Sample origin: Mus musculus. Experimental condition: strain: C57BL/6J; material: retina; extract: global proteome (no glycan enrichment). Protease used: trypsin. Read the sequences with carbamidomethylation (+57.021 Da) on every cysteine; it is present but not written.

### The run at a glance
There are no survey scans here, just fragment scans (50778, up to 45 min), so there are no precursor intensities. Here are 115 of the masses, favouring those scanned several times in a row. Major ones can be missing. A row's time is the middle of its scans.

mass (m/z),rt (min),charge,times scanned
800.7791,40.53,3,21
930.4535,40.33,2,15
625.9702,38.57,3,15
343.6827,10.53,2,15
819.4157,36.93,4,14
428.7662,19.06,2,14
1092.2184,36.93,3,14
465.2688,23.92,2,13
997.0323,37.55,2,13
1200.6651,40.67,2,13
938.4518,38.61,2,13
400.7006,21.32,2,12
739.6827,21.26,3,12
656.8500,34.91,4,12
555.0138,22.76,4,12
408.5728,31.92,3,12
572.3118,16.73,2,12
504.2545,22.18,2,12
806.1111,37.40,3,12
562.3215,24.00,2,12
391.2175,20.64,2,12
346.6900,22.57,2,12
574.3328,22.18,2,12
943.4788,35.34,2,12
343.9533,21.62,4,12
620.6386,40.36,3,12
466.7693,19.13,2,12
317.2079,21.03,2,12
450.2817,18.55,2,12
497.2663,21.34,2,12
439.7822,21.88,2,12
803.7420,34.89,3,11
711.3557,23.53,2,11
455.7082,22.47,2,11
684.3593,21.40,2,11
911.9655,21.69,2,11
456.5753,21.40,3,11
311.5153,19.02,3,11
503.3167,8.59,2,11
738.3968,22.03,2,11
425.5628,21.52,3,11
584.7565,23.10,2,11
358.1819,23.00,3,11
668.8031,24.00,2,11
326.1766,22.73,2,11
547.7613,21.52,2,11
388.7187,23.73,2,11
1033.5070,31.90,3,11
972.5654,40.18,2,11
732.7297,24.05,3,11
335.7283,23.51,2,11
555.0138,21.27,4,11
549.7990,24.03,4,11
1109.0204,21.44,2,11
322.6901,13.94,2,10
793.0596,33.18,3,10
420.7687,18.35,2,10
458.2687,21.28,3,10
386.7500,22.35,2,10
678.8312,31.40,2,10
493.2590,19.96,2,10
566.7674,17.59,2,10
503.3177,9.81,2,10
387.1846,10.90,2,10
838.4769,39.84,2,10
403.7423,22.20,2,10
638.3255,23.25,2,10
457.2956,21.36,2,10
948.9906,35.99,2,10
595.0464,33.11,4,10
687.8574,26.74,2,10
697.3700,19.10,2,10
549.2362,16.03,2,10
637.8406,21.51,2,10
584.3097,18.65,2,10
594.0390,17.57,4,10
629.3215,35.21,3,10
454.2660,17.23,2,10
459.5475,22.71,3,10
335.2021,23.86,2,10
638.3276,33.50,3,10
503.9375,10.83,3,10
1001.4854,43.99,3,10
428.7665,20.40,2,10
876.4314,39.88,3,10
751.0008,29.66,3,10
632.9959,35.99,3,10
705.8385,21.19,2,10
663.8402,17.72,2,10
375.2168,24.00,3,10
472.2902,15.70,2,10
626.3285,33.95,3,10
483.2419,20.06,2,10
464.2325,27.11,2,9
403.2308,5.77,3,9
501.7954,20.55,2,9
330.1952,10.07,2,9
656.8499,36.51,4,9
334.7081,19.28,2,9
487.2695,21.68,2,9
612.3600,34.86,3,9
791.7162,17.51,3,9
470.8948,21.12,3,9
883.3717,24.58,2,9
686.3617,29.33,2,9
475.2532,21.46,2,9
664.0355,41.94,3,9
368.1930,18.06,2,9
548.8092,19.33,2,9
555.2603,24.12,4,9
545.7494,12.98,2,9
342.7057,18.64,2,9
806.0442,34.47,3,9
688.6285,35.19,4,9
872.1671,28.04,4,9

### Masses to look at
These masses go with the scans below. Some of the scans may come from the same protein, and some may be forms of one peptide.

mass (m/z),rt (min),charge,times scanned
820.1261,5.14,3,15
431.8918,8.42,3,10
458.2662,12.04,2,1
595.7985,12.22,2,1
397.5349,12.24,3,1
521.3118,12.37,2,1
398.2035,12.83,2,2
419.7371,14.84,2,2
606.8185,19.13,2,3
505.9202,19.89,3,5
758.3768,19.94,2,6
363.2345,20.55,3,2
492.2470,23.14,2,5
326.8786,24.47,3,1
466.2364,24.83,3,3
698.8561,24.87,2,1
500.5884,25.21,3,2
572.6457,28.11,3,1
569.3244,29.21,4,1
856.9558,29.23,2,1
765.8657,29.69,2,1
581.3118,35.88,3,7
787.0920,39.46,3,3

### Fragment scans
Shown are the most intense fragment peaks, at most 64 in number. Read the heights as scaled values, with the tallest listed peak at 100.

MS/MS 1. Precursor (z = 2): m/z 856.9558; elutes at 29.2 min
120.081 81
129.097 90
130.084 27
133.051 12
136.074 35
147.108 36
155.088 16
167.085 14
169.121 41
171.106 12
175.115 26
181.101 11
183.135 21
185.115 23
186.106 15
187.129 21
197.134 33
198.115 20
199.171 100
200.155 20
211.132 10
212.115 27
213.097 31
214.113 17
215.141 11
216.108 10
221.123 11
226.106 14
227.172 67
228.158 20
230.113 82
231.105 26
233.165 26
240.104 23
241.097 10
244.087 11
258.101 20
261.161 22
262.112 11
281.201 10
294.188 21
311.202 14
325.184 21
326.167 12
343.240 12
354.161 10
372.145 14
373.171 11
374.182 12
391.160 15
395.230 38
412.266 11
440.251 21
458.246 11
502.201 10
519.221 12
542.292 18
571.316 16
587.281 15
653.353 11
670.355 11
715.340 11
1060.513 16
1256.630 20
Putative peptide: KTLNPVFNEQFTFK
Confidence: strong, 90%
From: Synaptotagmin-1 (Syt1, P46096)
Peak assignments:
120.08 → immonium F
130.08 → y_1-17
343.24 → b_3
395.23 → y_3
440.25 → b_4-17
542.29 → y_4
670.36 → y_5
1060.51 → y_8
1256.63 → y_10

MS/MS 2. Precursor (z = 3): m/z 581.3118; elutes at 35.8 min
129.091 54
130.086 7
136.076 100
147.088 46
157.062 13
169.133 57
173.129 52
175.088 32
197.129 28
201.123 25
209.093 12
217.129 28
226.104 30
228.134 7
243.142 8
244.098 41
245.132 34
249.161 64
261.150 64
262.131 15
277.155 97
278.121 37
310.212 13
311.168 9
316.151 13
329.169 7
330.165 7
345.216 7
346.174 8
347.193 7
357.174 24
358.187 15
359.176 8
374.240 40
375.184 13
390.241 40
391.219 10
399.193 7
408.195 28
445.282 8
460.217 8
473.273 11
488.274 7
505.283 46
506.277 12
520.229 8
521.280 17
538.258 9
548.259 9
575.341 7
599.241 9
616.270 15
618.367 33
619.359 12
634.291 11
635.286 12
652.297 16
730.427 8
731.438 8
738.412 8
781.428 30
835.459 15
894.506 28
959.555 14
Putative peptide: SSSIYNPVIYIMLNK
Confidence: very strong, 99%
From: Rhodopsin (Rho, P15409)
Peak assignments:
130.09 → y_1-17
136.08 → immonium Y
157.06 → b_2-18
310.21 → int PVI
347.19 → a_4
357.17 → b_4-18
359.18 → int MLN
374.24 → y_3
375.18 → b_4
390.24 → int IYI
391.22 → y_6(2+)
408.20 → int YIM
505.28 → y_4
521.28 → int IYIM
538.26 → b_5
618.37 → y_5
634.29 → b_6-18
652.30 → b_6
781.43 → y_6
894.51 → y_7

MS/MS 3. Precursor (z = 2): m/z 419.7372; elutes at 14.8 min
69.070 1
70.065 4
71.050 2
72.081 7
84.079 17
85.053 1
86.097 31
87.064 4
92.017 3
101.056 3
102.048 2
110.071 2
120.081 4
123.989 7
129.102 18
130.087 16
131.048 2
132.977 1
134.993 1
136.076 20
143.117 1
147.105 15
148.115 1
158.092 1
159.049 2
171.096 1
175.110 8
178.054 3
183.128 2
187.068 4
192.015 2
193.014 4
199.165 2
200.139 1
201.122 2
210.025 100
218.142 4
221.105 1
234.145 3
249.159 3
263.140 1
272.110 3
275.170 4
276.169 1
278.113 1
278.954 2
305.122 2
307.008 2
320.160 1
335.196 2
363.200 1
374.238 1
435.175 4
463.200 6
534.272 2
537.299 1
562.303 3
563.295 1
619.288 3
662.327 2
Putative peptide: no reliable match

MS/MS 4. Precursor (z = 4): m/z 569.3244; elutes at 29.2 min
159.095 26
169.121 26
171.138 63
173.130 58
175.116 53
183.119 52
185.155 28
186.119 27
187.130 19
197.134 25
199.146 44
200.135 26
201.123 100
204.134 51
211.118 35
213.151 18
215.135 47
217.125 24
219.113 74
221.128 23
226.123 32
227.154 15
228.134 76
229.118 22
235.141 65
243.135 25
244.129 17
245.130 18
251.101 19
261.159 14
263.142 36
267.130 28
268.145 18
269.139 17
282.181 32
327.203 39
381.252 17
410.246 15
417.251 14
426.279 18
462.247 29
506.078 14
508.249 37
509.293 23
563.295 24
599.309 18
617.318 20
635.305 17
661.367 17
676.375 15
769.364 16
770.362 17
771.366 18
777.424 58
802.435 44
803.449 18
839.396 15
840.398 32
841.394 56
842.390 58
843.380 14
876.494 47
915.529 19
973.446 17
Putative peptide: VQVVVTVLDYDKIGKNDAIGK
Confidence: strong, 90%
From: Synaptotagmin-1 (Syt1, P46096)
Peak assignments:
186.12 → y_4-17(2+)
204.13 → y_2
228.13 → b_2
243.14 → y_5-18(2+)
327.20 → b_3
426.28 → b_4
599.31 → y_6-18
617.32 → y_6
661.37 → y_12(2+)
802.44 → y_8
915.53 → y_9

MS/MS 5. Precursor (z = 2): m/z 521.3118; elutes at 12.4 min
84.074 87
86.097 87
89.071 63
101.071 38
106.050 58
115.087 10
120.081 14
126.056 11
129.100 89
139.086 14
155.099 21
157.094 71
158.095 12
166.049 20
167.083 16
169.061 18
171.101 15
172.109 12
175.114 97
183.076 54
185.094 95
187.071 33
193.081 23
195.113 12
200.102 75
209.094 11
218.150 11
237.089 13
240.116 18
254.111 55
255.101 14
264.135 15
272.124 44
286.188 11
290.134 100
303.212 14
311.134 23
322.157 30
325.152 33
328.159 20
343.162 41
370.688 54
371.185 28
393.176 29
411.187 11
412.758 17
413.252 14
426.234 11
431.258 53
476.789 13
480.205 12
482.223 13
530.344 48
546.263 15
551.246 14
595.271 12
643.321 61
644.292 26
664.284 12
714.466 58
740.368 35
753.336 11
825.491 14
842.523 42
Putative peptide: AQQALVQKR
Confidence: very strong, 99%
From: ATP synthase peripheral stalk subunit b, mitochondrial (Atp5pb, Q9CQQ7)
Peak assignments:
86.10 → immonium L/I
101.07 → immonium Q
158.10 → y_1-17
172.11 → a_2
183.08 → b_2-17
200.10 → b_2
286.19 → y_2-17
303.21 → y_2
311.13 → b_3-17
328.16 → b_3
413.25 → y_7-17(2+)
530.34 → y_4
714.47 → y_6
825.49 → y_7-17
842.52 → y_7

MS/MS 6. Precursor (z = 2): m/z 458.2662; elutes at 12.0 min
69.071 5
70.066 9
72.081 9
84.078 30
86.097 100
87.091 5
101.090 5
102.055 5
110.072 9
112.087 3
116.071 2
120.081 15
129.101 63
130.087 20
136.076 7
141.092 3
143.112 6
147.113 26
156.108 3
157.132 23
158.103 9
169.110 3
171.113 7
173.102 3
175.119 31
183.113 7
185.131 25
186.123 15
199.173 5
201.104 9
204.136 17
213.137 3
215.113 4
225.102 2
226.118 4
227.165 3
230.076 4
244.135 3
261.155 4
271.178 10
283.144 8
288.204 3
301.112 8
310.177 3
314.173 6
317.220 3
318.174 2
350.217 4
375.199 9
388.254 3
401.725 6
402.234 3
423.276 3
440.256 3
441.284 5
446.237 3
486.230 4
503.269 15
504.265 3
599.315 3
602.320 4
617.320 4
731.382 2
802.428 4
Relative to scan 4, the neutral mass is about 1358.75 Da lighter. Recurring here: scan 4's y_2, y_6 and y_8.
Putative peptide: IGKNDAIGK
Confidence: very strong, 99%
From: Synaptotagmin-1 (Syt1, P46096)
Peak assignments:
86.10 → immonium L/I
129.10 → y_1-18
130.09 → y_1-17
147.11 → y_1
171.11 → b_2
186.12 → y_2-18
204.14 → y_2
301.11 → int NDA
317.22 → y_3
388.25 → y_4
401.73 → y_8(2+)
599.32 → b_6
617.32 → y_6
802.43 → y_8
Probably co-isolated: IAEVGAGGNK, 2+, precursor 458.25. Ions: y_2 261.16, b_3 314.17, y_3 318.17, y_4 375.20, y_5 446.24

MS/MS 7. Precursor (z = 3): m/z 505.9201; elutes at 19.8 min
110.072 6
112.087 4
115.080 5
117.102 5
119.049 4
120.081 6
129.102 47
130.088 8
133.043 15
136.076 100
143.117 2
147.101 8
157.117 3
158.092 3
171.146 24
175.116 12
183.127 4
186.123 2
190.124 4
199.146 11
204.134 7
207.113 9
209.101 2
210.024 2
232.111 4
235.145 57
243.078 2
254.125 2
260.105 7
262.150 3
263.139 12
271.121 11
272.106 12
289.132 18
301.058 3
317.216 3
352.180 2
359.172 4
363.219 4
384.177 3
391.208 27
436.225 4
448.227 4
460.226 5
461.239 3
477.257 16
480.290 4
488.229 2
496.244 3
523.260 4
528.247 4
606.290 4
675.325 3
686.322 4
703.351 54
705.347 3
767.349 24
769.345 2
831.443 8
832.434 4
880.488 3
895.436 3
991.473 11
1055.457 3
Putative peptide: YVVVCKPM[Oxidation]SNFR
Confidence: very strong, 99%
From: Rhodopsin (Rho, P15409)
Peak assignments:
112.09 → immonium R-17
120.08 → immonium F
133.04 → immonium C(cam)
136.08 → immonium Y
158.09 → y_1-17
175.12 → y_1
235.15 → a_2
263.14 → b_2
352.18 → y_6-64(2+)
359.17 → int VVC
384.18 → y_6(2+)
436.23 → y_3
448.23 → y_7(2+)
496.24 → y_8-64(2+)
523.26 → y_4
528.25 → y_8(2+)
703.35 → y_6-64
767.35 → y_6
831.44 → y_7-64
895.44 → y_7
991.47 → y_8-64
1055.46 → y_8

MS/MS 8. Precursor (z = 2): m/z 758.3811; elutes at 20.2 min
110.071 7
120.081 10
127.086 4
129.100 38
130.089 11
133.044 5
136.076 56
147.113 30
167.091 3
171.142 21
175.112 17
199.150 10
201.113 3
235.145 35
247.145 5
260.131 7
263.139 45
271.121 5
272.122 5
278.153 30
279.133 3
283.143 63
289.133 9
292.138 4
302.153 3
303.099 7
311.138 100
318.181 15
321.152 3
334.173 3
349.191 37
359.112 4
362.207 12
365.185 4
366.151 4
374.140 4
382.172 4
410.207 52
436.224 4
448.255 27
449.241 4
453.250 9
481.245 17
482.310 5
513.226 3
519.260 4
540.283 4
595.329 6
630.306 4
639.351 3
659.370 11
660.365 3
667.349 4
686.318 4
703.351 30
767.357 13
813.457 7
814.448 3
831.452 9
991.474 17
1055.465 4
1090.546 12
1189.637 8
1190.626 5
Same neutral mass as scan 7, in a different charge state and at about the same time. The peaks in common include that scan's b_2, y_3, y_6 and y_8.
Putative peptide: YVVVCKPM[Oxidation]SNFR
Confidence: strong, 90%
From: Rhodopsin (Rho, P15409)
Peak assignments:
120.08 → immonium F
133.04 → immonium C(cam)
136.08 → immonium Y
235.15 → a_2
263.14 → b_2
362.21 → b_3
436.22 → y_3
703.35 → y_6-64
767.36 → y_6
831.45 → y_7-64
991.47 → y_8-64
1055.47 → y_8
1090.55 → y_9-64

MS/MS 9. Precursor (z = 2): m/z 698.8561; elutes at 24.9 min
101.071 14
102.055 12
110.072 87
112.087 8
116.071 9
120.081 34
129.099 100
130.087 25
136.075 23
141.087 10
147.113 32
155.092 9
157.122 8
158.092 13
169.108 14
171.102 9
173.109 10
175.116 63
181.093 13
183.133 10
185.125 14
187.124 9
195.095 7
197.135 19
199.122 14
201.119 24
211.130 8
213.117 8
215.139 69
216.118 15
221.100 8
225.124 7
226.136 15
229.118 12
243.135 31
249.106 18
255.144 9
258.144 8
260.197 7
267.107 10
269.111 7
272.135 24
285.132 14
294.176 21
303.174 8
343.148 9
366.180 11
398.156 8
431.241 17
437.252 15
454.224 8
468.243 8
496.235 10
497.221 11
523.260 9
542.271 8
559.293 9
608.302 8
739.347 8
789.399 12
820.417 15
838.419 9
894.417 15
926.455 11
Putative peptide: EIVEHMVQHFK
Confidence: very strong, 99%
From: Protein argonaute-2 (Ago2, Q8CJG0)
Peak assignments:
101.07 → immonium Q
102.06 → a_1
110.07 → immonium H
120.08 → immonium F
130.09 → y_1-17
147.11 → y_1
215.14 → a_2
225.12 → b_2-18
243.14 → b_2
294.18 → y_2
431.24 → y_3
496.24 → int HMVQ
542.27 → y_4-17
559.29 → y_4
608.30 → b_5
739.35 → b_6
789.40 → y_6
820.42 → b_7-18
838.42 → b_7
926.46 → y_7

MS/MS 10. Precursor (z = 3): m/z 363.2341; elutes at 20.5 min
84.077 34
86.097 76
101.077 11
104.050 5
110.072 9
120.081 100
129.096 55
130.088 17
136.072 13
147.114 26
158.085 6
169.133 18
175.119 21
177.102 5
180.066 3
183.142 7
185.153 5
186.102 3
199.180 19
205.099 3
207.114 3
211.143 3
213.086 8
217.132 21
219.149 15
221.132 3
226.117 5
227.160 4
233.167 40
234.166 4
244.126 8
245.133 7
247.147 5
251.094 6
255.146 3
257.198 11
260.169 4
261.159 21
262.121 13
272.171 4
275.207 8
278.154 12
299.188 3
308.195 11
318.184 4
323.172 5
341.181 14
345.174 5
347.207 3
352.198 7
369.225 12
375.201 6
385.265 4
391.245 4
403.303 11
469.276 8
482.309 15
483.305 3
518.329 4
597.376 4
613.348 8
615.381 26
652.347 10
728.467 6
Putative peptide: VFLLPDKKK
Confidence: very strong, 99%
From: Synaptotagmin-1 (Syt1, P46096) (or a close relative)
Peak assignments:
86.10 → immonium L/I
120.08 → immonium F
130.09 → y_1-17
147.11 → y_1
219.15 → a_2
247.15 → b_2
257.20 → y_2-18
275.21 → y_2
299.19 → y_5-18(2+)
308.20 → y_5(2+)
341.18 → int PDK
403.30 → y_3
469.28 → int PDKK
518.33 → y_4
597.38 → y_5-18
615.38 → y_5
728.47 → y_6

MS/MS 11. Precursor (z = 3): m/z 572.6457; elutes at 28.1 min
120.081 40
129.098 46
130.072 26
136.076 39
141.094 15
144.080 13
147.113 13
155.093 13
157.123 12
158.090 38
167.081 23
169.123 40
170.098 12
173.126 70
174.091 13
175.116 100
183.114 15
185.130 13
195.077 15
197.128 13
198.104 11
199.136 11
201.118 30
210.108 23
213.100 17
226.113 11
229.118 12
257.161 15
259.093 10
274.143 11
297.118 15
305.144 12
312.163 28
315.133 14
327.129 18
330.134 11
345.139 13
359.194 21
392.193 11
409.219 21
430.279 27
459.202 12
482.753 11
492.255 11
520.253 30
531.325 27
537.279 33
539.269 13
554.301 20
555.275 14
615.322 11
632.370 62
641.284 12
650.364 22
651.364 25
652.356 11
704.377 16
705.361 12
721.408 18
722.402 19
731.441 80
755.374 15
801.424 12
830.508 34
Putative peptide: TVEEAENIVVTTGVVR
Confidence: strong, 90%
From: Gamma-synuclein (Sncg, Q9Z0F7)
Peak assignments:
158.09 → y_1-17
173.13 → a_2
175.12 → y_1
183.11 → b_2-18
257.16 → y_2-17
359.19 → int VTTG
430.28 → y_4
459.20 → b_4
531.33 → y_5
632.37 → y_6
641.28 → b_6-18
731.44 → y_7
830.51 → y_8

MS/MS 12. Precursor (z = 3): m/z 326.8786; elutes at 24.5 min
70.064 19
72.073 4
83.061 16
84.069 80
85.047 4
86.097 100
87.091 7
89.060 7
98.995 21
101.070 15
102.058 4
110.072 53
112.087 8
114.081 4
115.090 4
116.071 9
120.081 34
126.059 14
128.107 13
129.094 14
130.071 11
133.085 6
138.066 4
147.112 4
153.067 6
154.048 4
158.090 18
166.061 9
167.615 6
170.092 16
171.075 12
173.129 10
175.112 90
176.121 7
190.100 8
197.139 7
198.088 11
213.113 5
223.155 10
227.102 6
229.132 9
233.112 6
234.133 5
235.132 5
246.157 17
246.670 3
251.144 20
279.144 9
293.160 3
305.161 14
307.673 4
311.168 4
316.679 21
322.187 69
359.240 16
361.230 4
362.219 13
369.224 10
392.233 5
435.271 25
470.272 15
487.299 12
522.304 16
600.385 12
Putative peptide: KIHLQIAR
Confidence: very strong, 99%
From: Polymerase (RNA) II (DNA directed) polypeptide M (Polr2m, A0A3B2WBC6)
Peak assignments:
86.10 → immonium L/I
101.07 → immonium Q
110.07 → immonium H
112.09 → immonium R-17
158.09 → y_1-17
229.13 → y_2-17
246.16 → y_2
246.67 → b_4(2+)
359.24 → y_3
361.23 → b_3-18
362.22 → b_3-17
369.22 → y_6(2+)
470.27 → y_4-17
487.30 → y_4
600.39 → y_5

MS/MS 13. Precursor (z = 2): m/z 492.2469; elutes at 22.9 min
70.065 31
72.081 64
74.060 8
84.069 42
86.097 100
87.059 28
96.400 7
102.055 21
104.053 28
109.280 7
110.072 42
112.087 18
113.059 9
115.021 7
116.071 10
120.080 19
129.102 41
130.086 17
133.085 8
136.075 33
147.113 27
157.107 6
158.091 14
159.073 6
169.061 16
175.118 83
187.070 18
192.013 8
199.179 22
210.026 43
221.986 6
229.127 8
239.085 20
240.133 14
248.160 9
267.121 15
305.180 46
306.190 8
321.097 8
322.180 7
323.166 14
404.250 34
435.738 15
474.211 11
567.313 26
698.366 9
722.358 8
Putative peptide: EGVMYVGTK
Confidence: very strong, 99%
From: Gamma-synuclein (Sncg, Q9Z0F7)
Peak assignments:
72.08 → immonium V
74.06 → immonium T
102.06 → a_1
104.05 → immonium M
129.10 → y_1-18
130.09 → y_1-17
136.08 → immonium Y
147.11 → y_1
159.07 → a_2
169.06 → b_2-18
187.07 → b_2
248.16 → y_2
305.18 → y_3
404.25 → y_4
567.31 → y_5

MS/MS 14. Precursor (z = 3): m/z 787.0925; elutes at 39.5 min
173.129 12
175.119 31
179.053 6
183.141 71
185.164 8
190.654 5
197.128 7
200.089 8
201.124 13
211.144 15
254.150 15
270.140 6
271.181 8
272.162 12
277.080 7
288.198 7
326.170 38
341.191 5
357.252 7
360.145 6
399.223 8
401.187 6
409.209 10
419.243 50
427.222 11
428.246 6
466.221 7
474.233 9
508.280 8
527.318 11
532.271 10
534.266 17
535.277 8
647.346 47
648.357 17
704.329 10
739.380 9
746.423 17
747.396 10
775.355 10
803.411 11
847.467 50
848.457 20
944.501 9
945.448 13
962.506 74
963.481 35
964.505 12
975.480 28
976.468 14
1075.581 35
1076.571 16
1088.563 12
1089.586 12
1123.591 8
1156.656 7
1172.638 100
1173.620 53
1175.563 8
Putative peptide: LSAIM[Oxidation]EKGELVPLDTVLDMLR
Confidence: very strong, 99%
From: Adenylate kinase isoenzyme 1 (Ak1, Q9R0Y5)
Peak assignments:
173.13 → a_2
175.12 → y_1
197.13 → int VP
201.12 → b_2
211.14 → int PL
254.15 → b_3-18
271.18 → y_2-17
272.16 → b_3
288.20 → y_2
326.17 → int PLD
399.22 → int GELV
419.24 → y_3
532.27 → b_5
534.27 → y_4
647.35 → y_5
746.42 → y_6
847.47 → y_7
848.46 → b_16-17(2+)
944.50 → y_8-18
962.51 → y_8
975.48 → b_9
1075.58 → y_9
1088.56 → b_10
1123.59 → y_20(2+)
1172.64 → y_10

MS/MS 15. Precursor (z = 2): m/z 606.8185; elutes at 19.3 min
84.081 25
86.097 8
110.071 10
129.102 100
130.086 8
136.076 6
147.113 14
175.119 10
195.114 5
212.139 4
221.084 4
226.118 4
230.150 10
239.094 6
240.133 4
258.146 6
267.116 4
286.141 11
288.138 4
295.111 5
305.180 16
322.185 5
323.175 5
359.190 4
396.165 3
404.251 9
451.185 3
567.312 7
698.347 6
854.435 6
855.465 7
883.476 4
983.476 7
Relative to scan 13, the neutral mass is about 229.14 Da heavier. The peaks in common include scan 13's y_1, y_3, y_4 and y_5.
Putative peptide: TKEGVMYVGTK
Confidence: very strong, 99%
From: Gamma-synuclein (Sncg, Q9Z0F7)
Peak assignments:
84.08 → immonium K-17
129.10 → y_1-18
130.09 → y_1-17
136.08 → immonium Y
147.11 → y_1
212.14 → b_2-18
230.15 → b_2
258.15 → b_5(2+)
286.14 → int EGV
288.14 → int GVM
305.18 → y_3
359.19 → b_3
404.25 → y_4
567.31 → y_5
698.35 → y_6
854.44 → y_8
983.48 → y_9

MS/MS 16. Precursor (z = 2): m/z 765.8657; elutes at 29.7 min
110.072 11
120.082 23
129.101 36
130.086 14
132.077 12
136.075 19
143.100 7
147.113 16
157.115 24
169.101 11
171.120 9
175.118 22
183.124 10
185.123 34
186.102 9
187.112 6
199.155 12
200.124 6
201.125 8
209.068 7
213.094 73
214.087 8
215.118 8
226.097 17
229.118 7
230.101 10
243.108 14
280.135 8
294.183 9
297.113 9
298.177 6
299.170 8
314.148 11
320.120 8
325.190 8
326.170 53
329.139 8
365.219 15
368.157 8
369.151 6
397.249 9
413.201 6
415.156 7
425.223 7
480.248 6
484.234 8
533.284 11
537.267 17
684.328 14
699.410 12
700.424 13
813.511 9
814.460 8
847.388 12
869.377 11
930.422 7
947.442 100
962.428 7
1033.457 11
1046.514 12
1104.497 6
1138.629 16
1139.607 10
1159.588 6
Putative peptide: LANQAADYFGDAFK
Confidence: very strong, 99%
From: Programmed cell death 6-interacting protein (Pdcd6ip, Q9WU78)
Peak assignments:
120.08 → immonium F
129.10 → y_1-18
130.09 → y_1-17
136.08 → immonium Y
147.11 → y_1
294.18 → y_2
299.17 → b_3
365.22 → y_3
480.25 → y_4
537.27 → y_5
684.33 → b_7
847.39 → b_8
962.43 → y_8
1033.46 → y_9
1104.50 → y_10

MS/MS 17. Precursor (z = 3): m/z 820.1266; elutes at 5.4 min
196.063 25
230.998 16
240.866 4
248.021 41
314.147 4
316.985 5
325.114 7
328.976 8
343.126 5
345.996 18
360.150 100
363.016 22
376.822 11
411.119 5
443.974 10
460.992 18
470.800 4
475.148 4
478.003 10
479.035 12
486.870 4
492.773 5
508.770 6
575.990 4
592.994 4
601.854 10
Putative peptide: unassigned

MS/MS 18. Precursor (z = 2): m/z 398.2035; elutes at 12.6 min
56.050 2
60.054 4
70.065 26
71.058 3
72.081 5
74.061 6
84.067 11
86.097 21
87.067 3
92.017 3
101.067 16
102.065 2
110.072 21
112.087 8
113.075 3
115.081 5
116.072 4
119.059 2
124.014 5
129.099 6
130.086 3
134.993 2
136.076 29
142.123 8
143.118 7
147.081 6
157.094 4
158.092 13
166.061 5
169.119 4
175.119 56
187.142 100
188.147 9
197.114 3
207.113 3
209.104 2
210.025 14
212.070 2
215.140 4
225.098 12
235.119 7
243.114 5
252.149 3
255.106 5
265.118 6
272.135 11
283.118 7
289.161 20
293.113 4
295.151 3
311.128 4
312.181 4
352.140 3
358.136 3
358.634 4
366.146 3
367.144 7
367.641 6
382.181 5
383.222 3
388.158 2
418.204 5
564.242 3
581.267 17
Putative peptide: unidentified

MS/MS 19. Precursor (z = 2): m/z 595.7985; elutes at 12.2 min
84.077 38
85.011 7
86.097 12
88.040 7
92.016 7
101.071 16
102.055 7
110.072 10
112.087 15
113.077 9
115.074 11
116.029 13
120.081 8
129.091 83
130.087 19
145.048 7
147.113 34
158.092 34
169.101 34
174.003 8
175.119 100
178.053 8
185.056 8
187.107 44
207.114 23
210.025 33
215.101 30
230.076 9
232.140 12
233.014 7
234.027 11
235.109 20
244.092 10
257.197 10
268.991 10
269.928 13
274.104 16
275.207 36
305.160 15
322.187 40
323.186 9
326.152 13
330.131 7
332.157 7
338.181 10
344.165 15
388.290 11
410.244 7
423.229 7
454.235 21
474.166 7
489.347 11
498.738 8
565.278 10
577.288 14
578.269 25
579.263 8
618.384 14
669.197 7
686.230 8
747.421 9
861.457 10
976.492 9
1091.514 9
Putative peptide: VDDNEETIKK
Confidence: very strong, 99%
From: Adenylate kinase isoenzyme 1 (Ak1, Q9R0Y5)
Peak assignments:
86.10 → immonium L/I
88.04 → immonium D
102.06 → immonium E
130.09 → y_1-17
147.11 → y_1
187.11 → a_2
215.10 → b_2
257.20 → y_2-18
275.21 → y_2
330.13 → b_3
388.29 → y_3
618.38 → y_5
747.42 → y_6
861.46 → y_7
976.49 → y_8
1091.51 → y_9

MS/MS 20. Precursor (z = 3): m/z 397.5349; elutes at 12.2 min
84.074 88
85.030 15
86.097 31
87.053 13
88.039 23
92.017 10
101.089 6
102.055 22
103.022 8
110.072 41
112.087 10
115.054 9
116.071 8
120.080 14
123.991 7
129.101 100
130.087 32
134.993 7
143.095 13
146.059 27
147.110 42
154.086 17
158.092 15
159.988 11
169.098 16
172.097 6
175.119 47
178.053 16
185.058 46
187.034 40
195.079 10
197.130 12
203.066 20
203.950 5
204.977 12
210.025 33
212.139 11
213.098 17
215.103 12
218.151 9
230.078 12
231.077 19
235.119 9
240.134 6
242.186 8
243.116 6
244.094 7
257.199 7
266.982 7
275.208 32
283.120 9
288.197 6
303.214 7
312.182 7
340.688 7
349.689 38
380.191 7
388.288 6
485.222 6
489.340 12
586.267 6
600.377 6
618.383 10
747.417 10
The same neutral mass as scan 19, in a different charge state and at about the same time. Shared peaks include scan 19's b_2, y_2, y_3 and y_5.
Putative peptide: VDDNEETIKK
Confidence: strong, 90%
From: Adenylate kinase isoenzyme 1 (Ak1, Q9R0Y5)
Peak assignments:
86.10 → immonium L/I
88.04 → immonium D
102.06 → immonium E
129.10 → y_1-18
130.09 → y_1-17
215.10 → b_2
257.20 → y_2-18
275.21 → y_2
388.29 → y_3
489.34 → y_4
600.38 → y_5-18
618.38 → y_5

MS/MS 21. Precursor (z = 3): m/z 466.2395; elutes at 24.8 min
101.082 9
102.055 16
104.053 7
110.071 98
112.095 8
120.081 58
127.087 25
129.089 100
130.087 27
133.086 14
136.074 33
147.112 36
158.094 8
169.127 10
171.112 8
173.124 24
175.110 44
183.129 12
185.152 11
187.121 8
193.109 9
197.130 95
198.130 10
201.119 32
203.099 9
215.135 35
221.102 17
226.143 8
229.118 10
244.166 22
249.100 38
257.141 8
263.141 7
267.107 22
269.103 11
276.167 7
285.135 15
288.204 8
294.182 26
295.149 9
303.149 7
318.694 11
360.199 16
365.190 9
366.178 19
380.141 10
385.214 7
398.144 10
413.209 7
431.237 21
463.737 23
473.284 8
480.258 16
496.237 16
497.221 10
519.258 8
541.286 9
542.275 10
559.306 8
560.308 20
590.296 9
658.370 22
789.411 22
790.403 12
Same neutral mass as scan 9, in a different charge state and at about the same time. The peaks in common include that scan's y_1, y_2, y_3, y_4 and y_6.
Putative peptide: EIVEHMVQHFK
Confidence: very strong, 99%
From: Protein argonaute-2 (Ago2, Q8CJG0)
Peak assignments:
102.06 → a_1
104.05 → immonium M
110.07 → immonium H
120.08 → immonium F
130.09 → y_1-17
147.11 → y_1
215.14 → a_2
294.18 → y_2
366.18 → int VEH
431.24 → y_3
463.74 → y_7(2+)
496.24 → int HMVQ
497.22 → int VEHM
519.26 → y_8-18(2+)
541.29 → y_4-18
542.28 → y_4-17
559.31 → y_4
590.30 → b_5-18
658.37 → y_5
789.41 → y_6

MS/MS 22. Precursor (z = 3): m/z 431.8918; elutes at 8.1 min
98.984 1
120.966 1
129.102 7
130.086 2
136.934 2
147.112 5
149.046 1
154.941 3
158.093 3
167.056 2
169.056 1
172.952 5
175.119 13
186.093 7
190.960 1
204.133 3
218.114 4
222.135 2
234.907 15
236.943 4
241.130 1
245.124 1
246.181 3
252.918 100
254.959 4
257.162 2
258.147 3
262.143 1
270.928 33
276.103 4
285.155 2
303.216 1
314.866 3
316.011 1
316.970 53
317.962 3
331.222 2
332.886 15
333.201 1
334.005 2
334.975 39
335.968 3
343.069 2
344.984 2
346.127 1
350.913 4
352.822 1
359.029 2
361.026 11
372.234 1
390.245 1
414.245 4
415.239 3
Putative peptide: none found

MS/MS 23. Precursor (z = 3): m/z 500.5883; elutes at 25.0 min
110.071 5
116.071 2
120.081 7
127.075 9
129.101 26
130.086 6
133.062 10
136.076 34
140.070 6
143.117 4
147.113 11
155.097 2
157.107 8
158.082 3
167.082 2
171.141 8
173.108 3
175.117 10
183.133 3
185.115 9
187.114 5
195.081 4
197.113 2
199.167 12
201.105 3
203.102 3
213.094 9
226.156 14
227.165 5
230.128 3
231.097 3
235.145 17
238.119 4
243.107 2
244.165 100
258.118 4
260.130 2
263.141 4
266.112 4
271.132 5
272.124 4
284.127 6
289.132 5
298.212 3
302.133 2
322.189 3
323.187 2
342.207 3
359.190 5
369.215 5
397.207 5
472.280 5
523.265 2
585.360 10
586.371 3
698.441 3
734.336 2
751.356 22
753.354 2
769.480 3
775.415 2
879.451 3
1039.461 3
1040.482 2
Relative to scan 7, this peptide measures about 16.00 Da lighter. Recurring here: that scan's b_2, y_1 and y_4. Moved by the same mass: scan 7's y_6 to 751.36, y_7 to 879.45, y_8 to 1039.46.
Putative peptide: YVVVCKPMSNFR
Confidence: very strong, 99%
From: Rhodopsin (Rho, P15409)
Peak assignments:
120.08 → immonium F
136.08 → immonium Y
157.11 → y_1-18
175.12 → y_1
235.15 → a_2
263.14 → b_2
298.21 → int VVV
322.19 → y_2
523.27 → y_4
734.34 → y_6-17
751.36 → y_6
879.45 → y_7
1039.46 → y_8

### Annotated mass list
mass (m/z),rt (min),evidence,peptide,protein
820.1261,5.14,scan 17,unknown,-
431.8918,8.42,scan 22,unknown,-
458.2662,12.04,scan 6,IGKNDAIGK,Syt1
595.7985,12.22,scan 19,VDDNEETIKK,Ak1
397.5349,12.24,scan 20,VDDNEETIKK,Ak1
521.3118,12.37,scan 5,AQQALVQKR,Atp5pb
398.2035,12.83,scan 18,unknown,-
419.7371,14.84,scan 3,unknown,-
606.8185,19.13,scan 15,TKEGVMYVGTK,Sncg
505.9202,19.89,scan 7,YVVVCKPM[Oxidation]SNFR,Rho
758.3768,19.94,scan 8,YVVVCKPM[Oxidation]SNFR,Rho
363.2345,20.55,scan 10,VFLLPDKKK,Syt1 (or a close relative)
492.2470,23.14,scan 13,EGVMYVGTK,Sncg
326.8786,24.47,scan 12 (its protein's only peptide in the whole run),KIHLQIAR,Polr2m (rests on one peptide)
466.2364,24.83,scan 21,EIVEHMVQHFK,Ago2
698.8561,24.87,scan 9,EIVEHMVQHFK,Ago2
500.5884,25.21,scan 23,YVVVCKPMSNFR,Rho
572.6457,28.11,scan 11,TVEEAENIVVTTGVVR,Sncg
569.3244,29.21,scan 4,VQVVVTVLDYDKIGKNDAIGK,Syt1
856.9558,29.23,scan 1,KTLNPVFNEQFTFK,Syt1
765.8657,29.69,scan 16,LANQAADYFGDAFK,Pdcd6ip
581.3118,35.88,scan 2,SSSIYNPVIYIMLNK,Rho
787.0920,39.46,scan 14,LSAIM[Oxidation]EKGELVPLDTVLDMLR,Ak1

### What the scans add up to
- Scans 1, 4, 6 and 10: 4 peptides of Synaptotagmin-1 (Syt1, P46096). These scans cover residues 183-191, 200-213 and 355-375 of its 421 residues. 1 of the peptides could also come from a close relative.
- Scans 2, 7, 8 and 23: 2 peptides of Rhodopsin (Rho, P15409). These scans cover residues 136-147 and 297-311 of its 348 residues.
- Scans 11, 13 and 15: 3 peptides of Gamma-synuclein (Sncg, Q9Z0F7). These scans cover residues 33-43 and 81-96 of its 123 residues.
- Scans 14, 19 and 20: 2 peptides of Adenylate kinase isoenzyme 1 (Ak1, Q9R0Y5). These scans cover residues 57-77 and 139-148 of its 194 residues.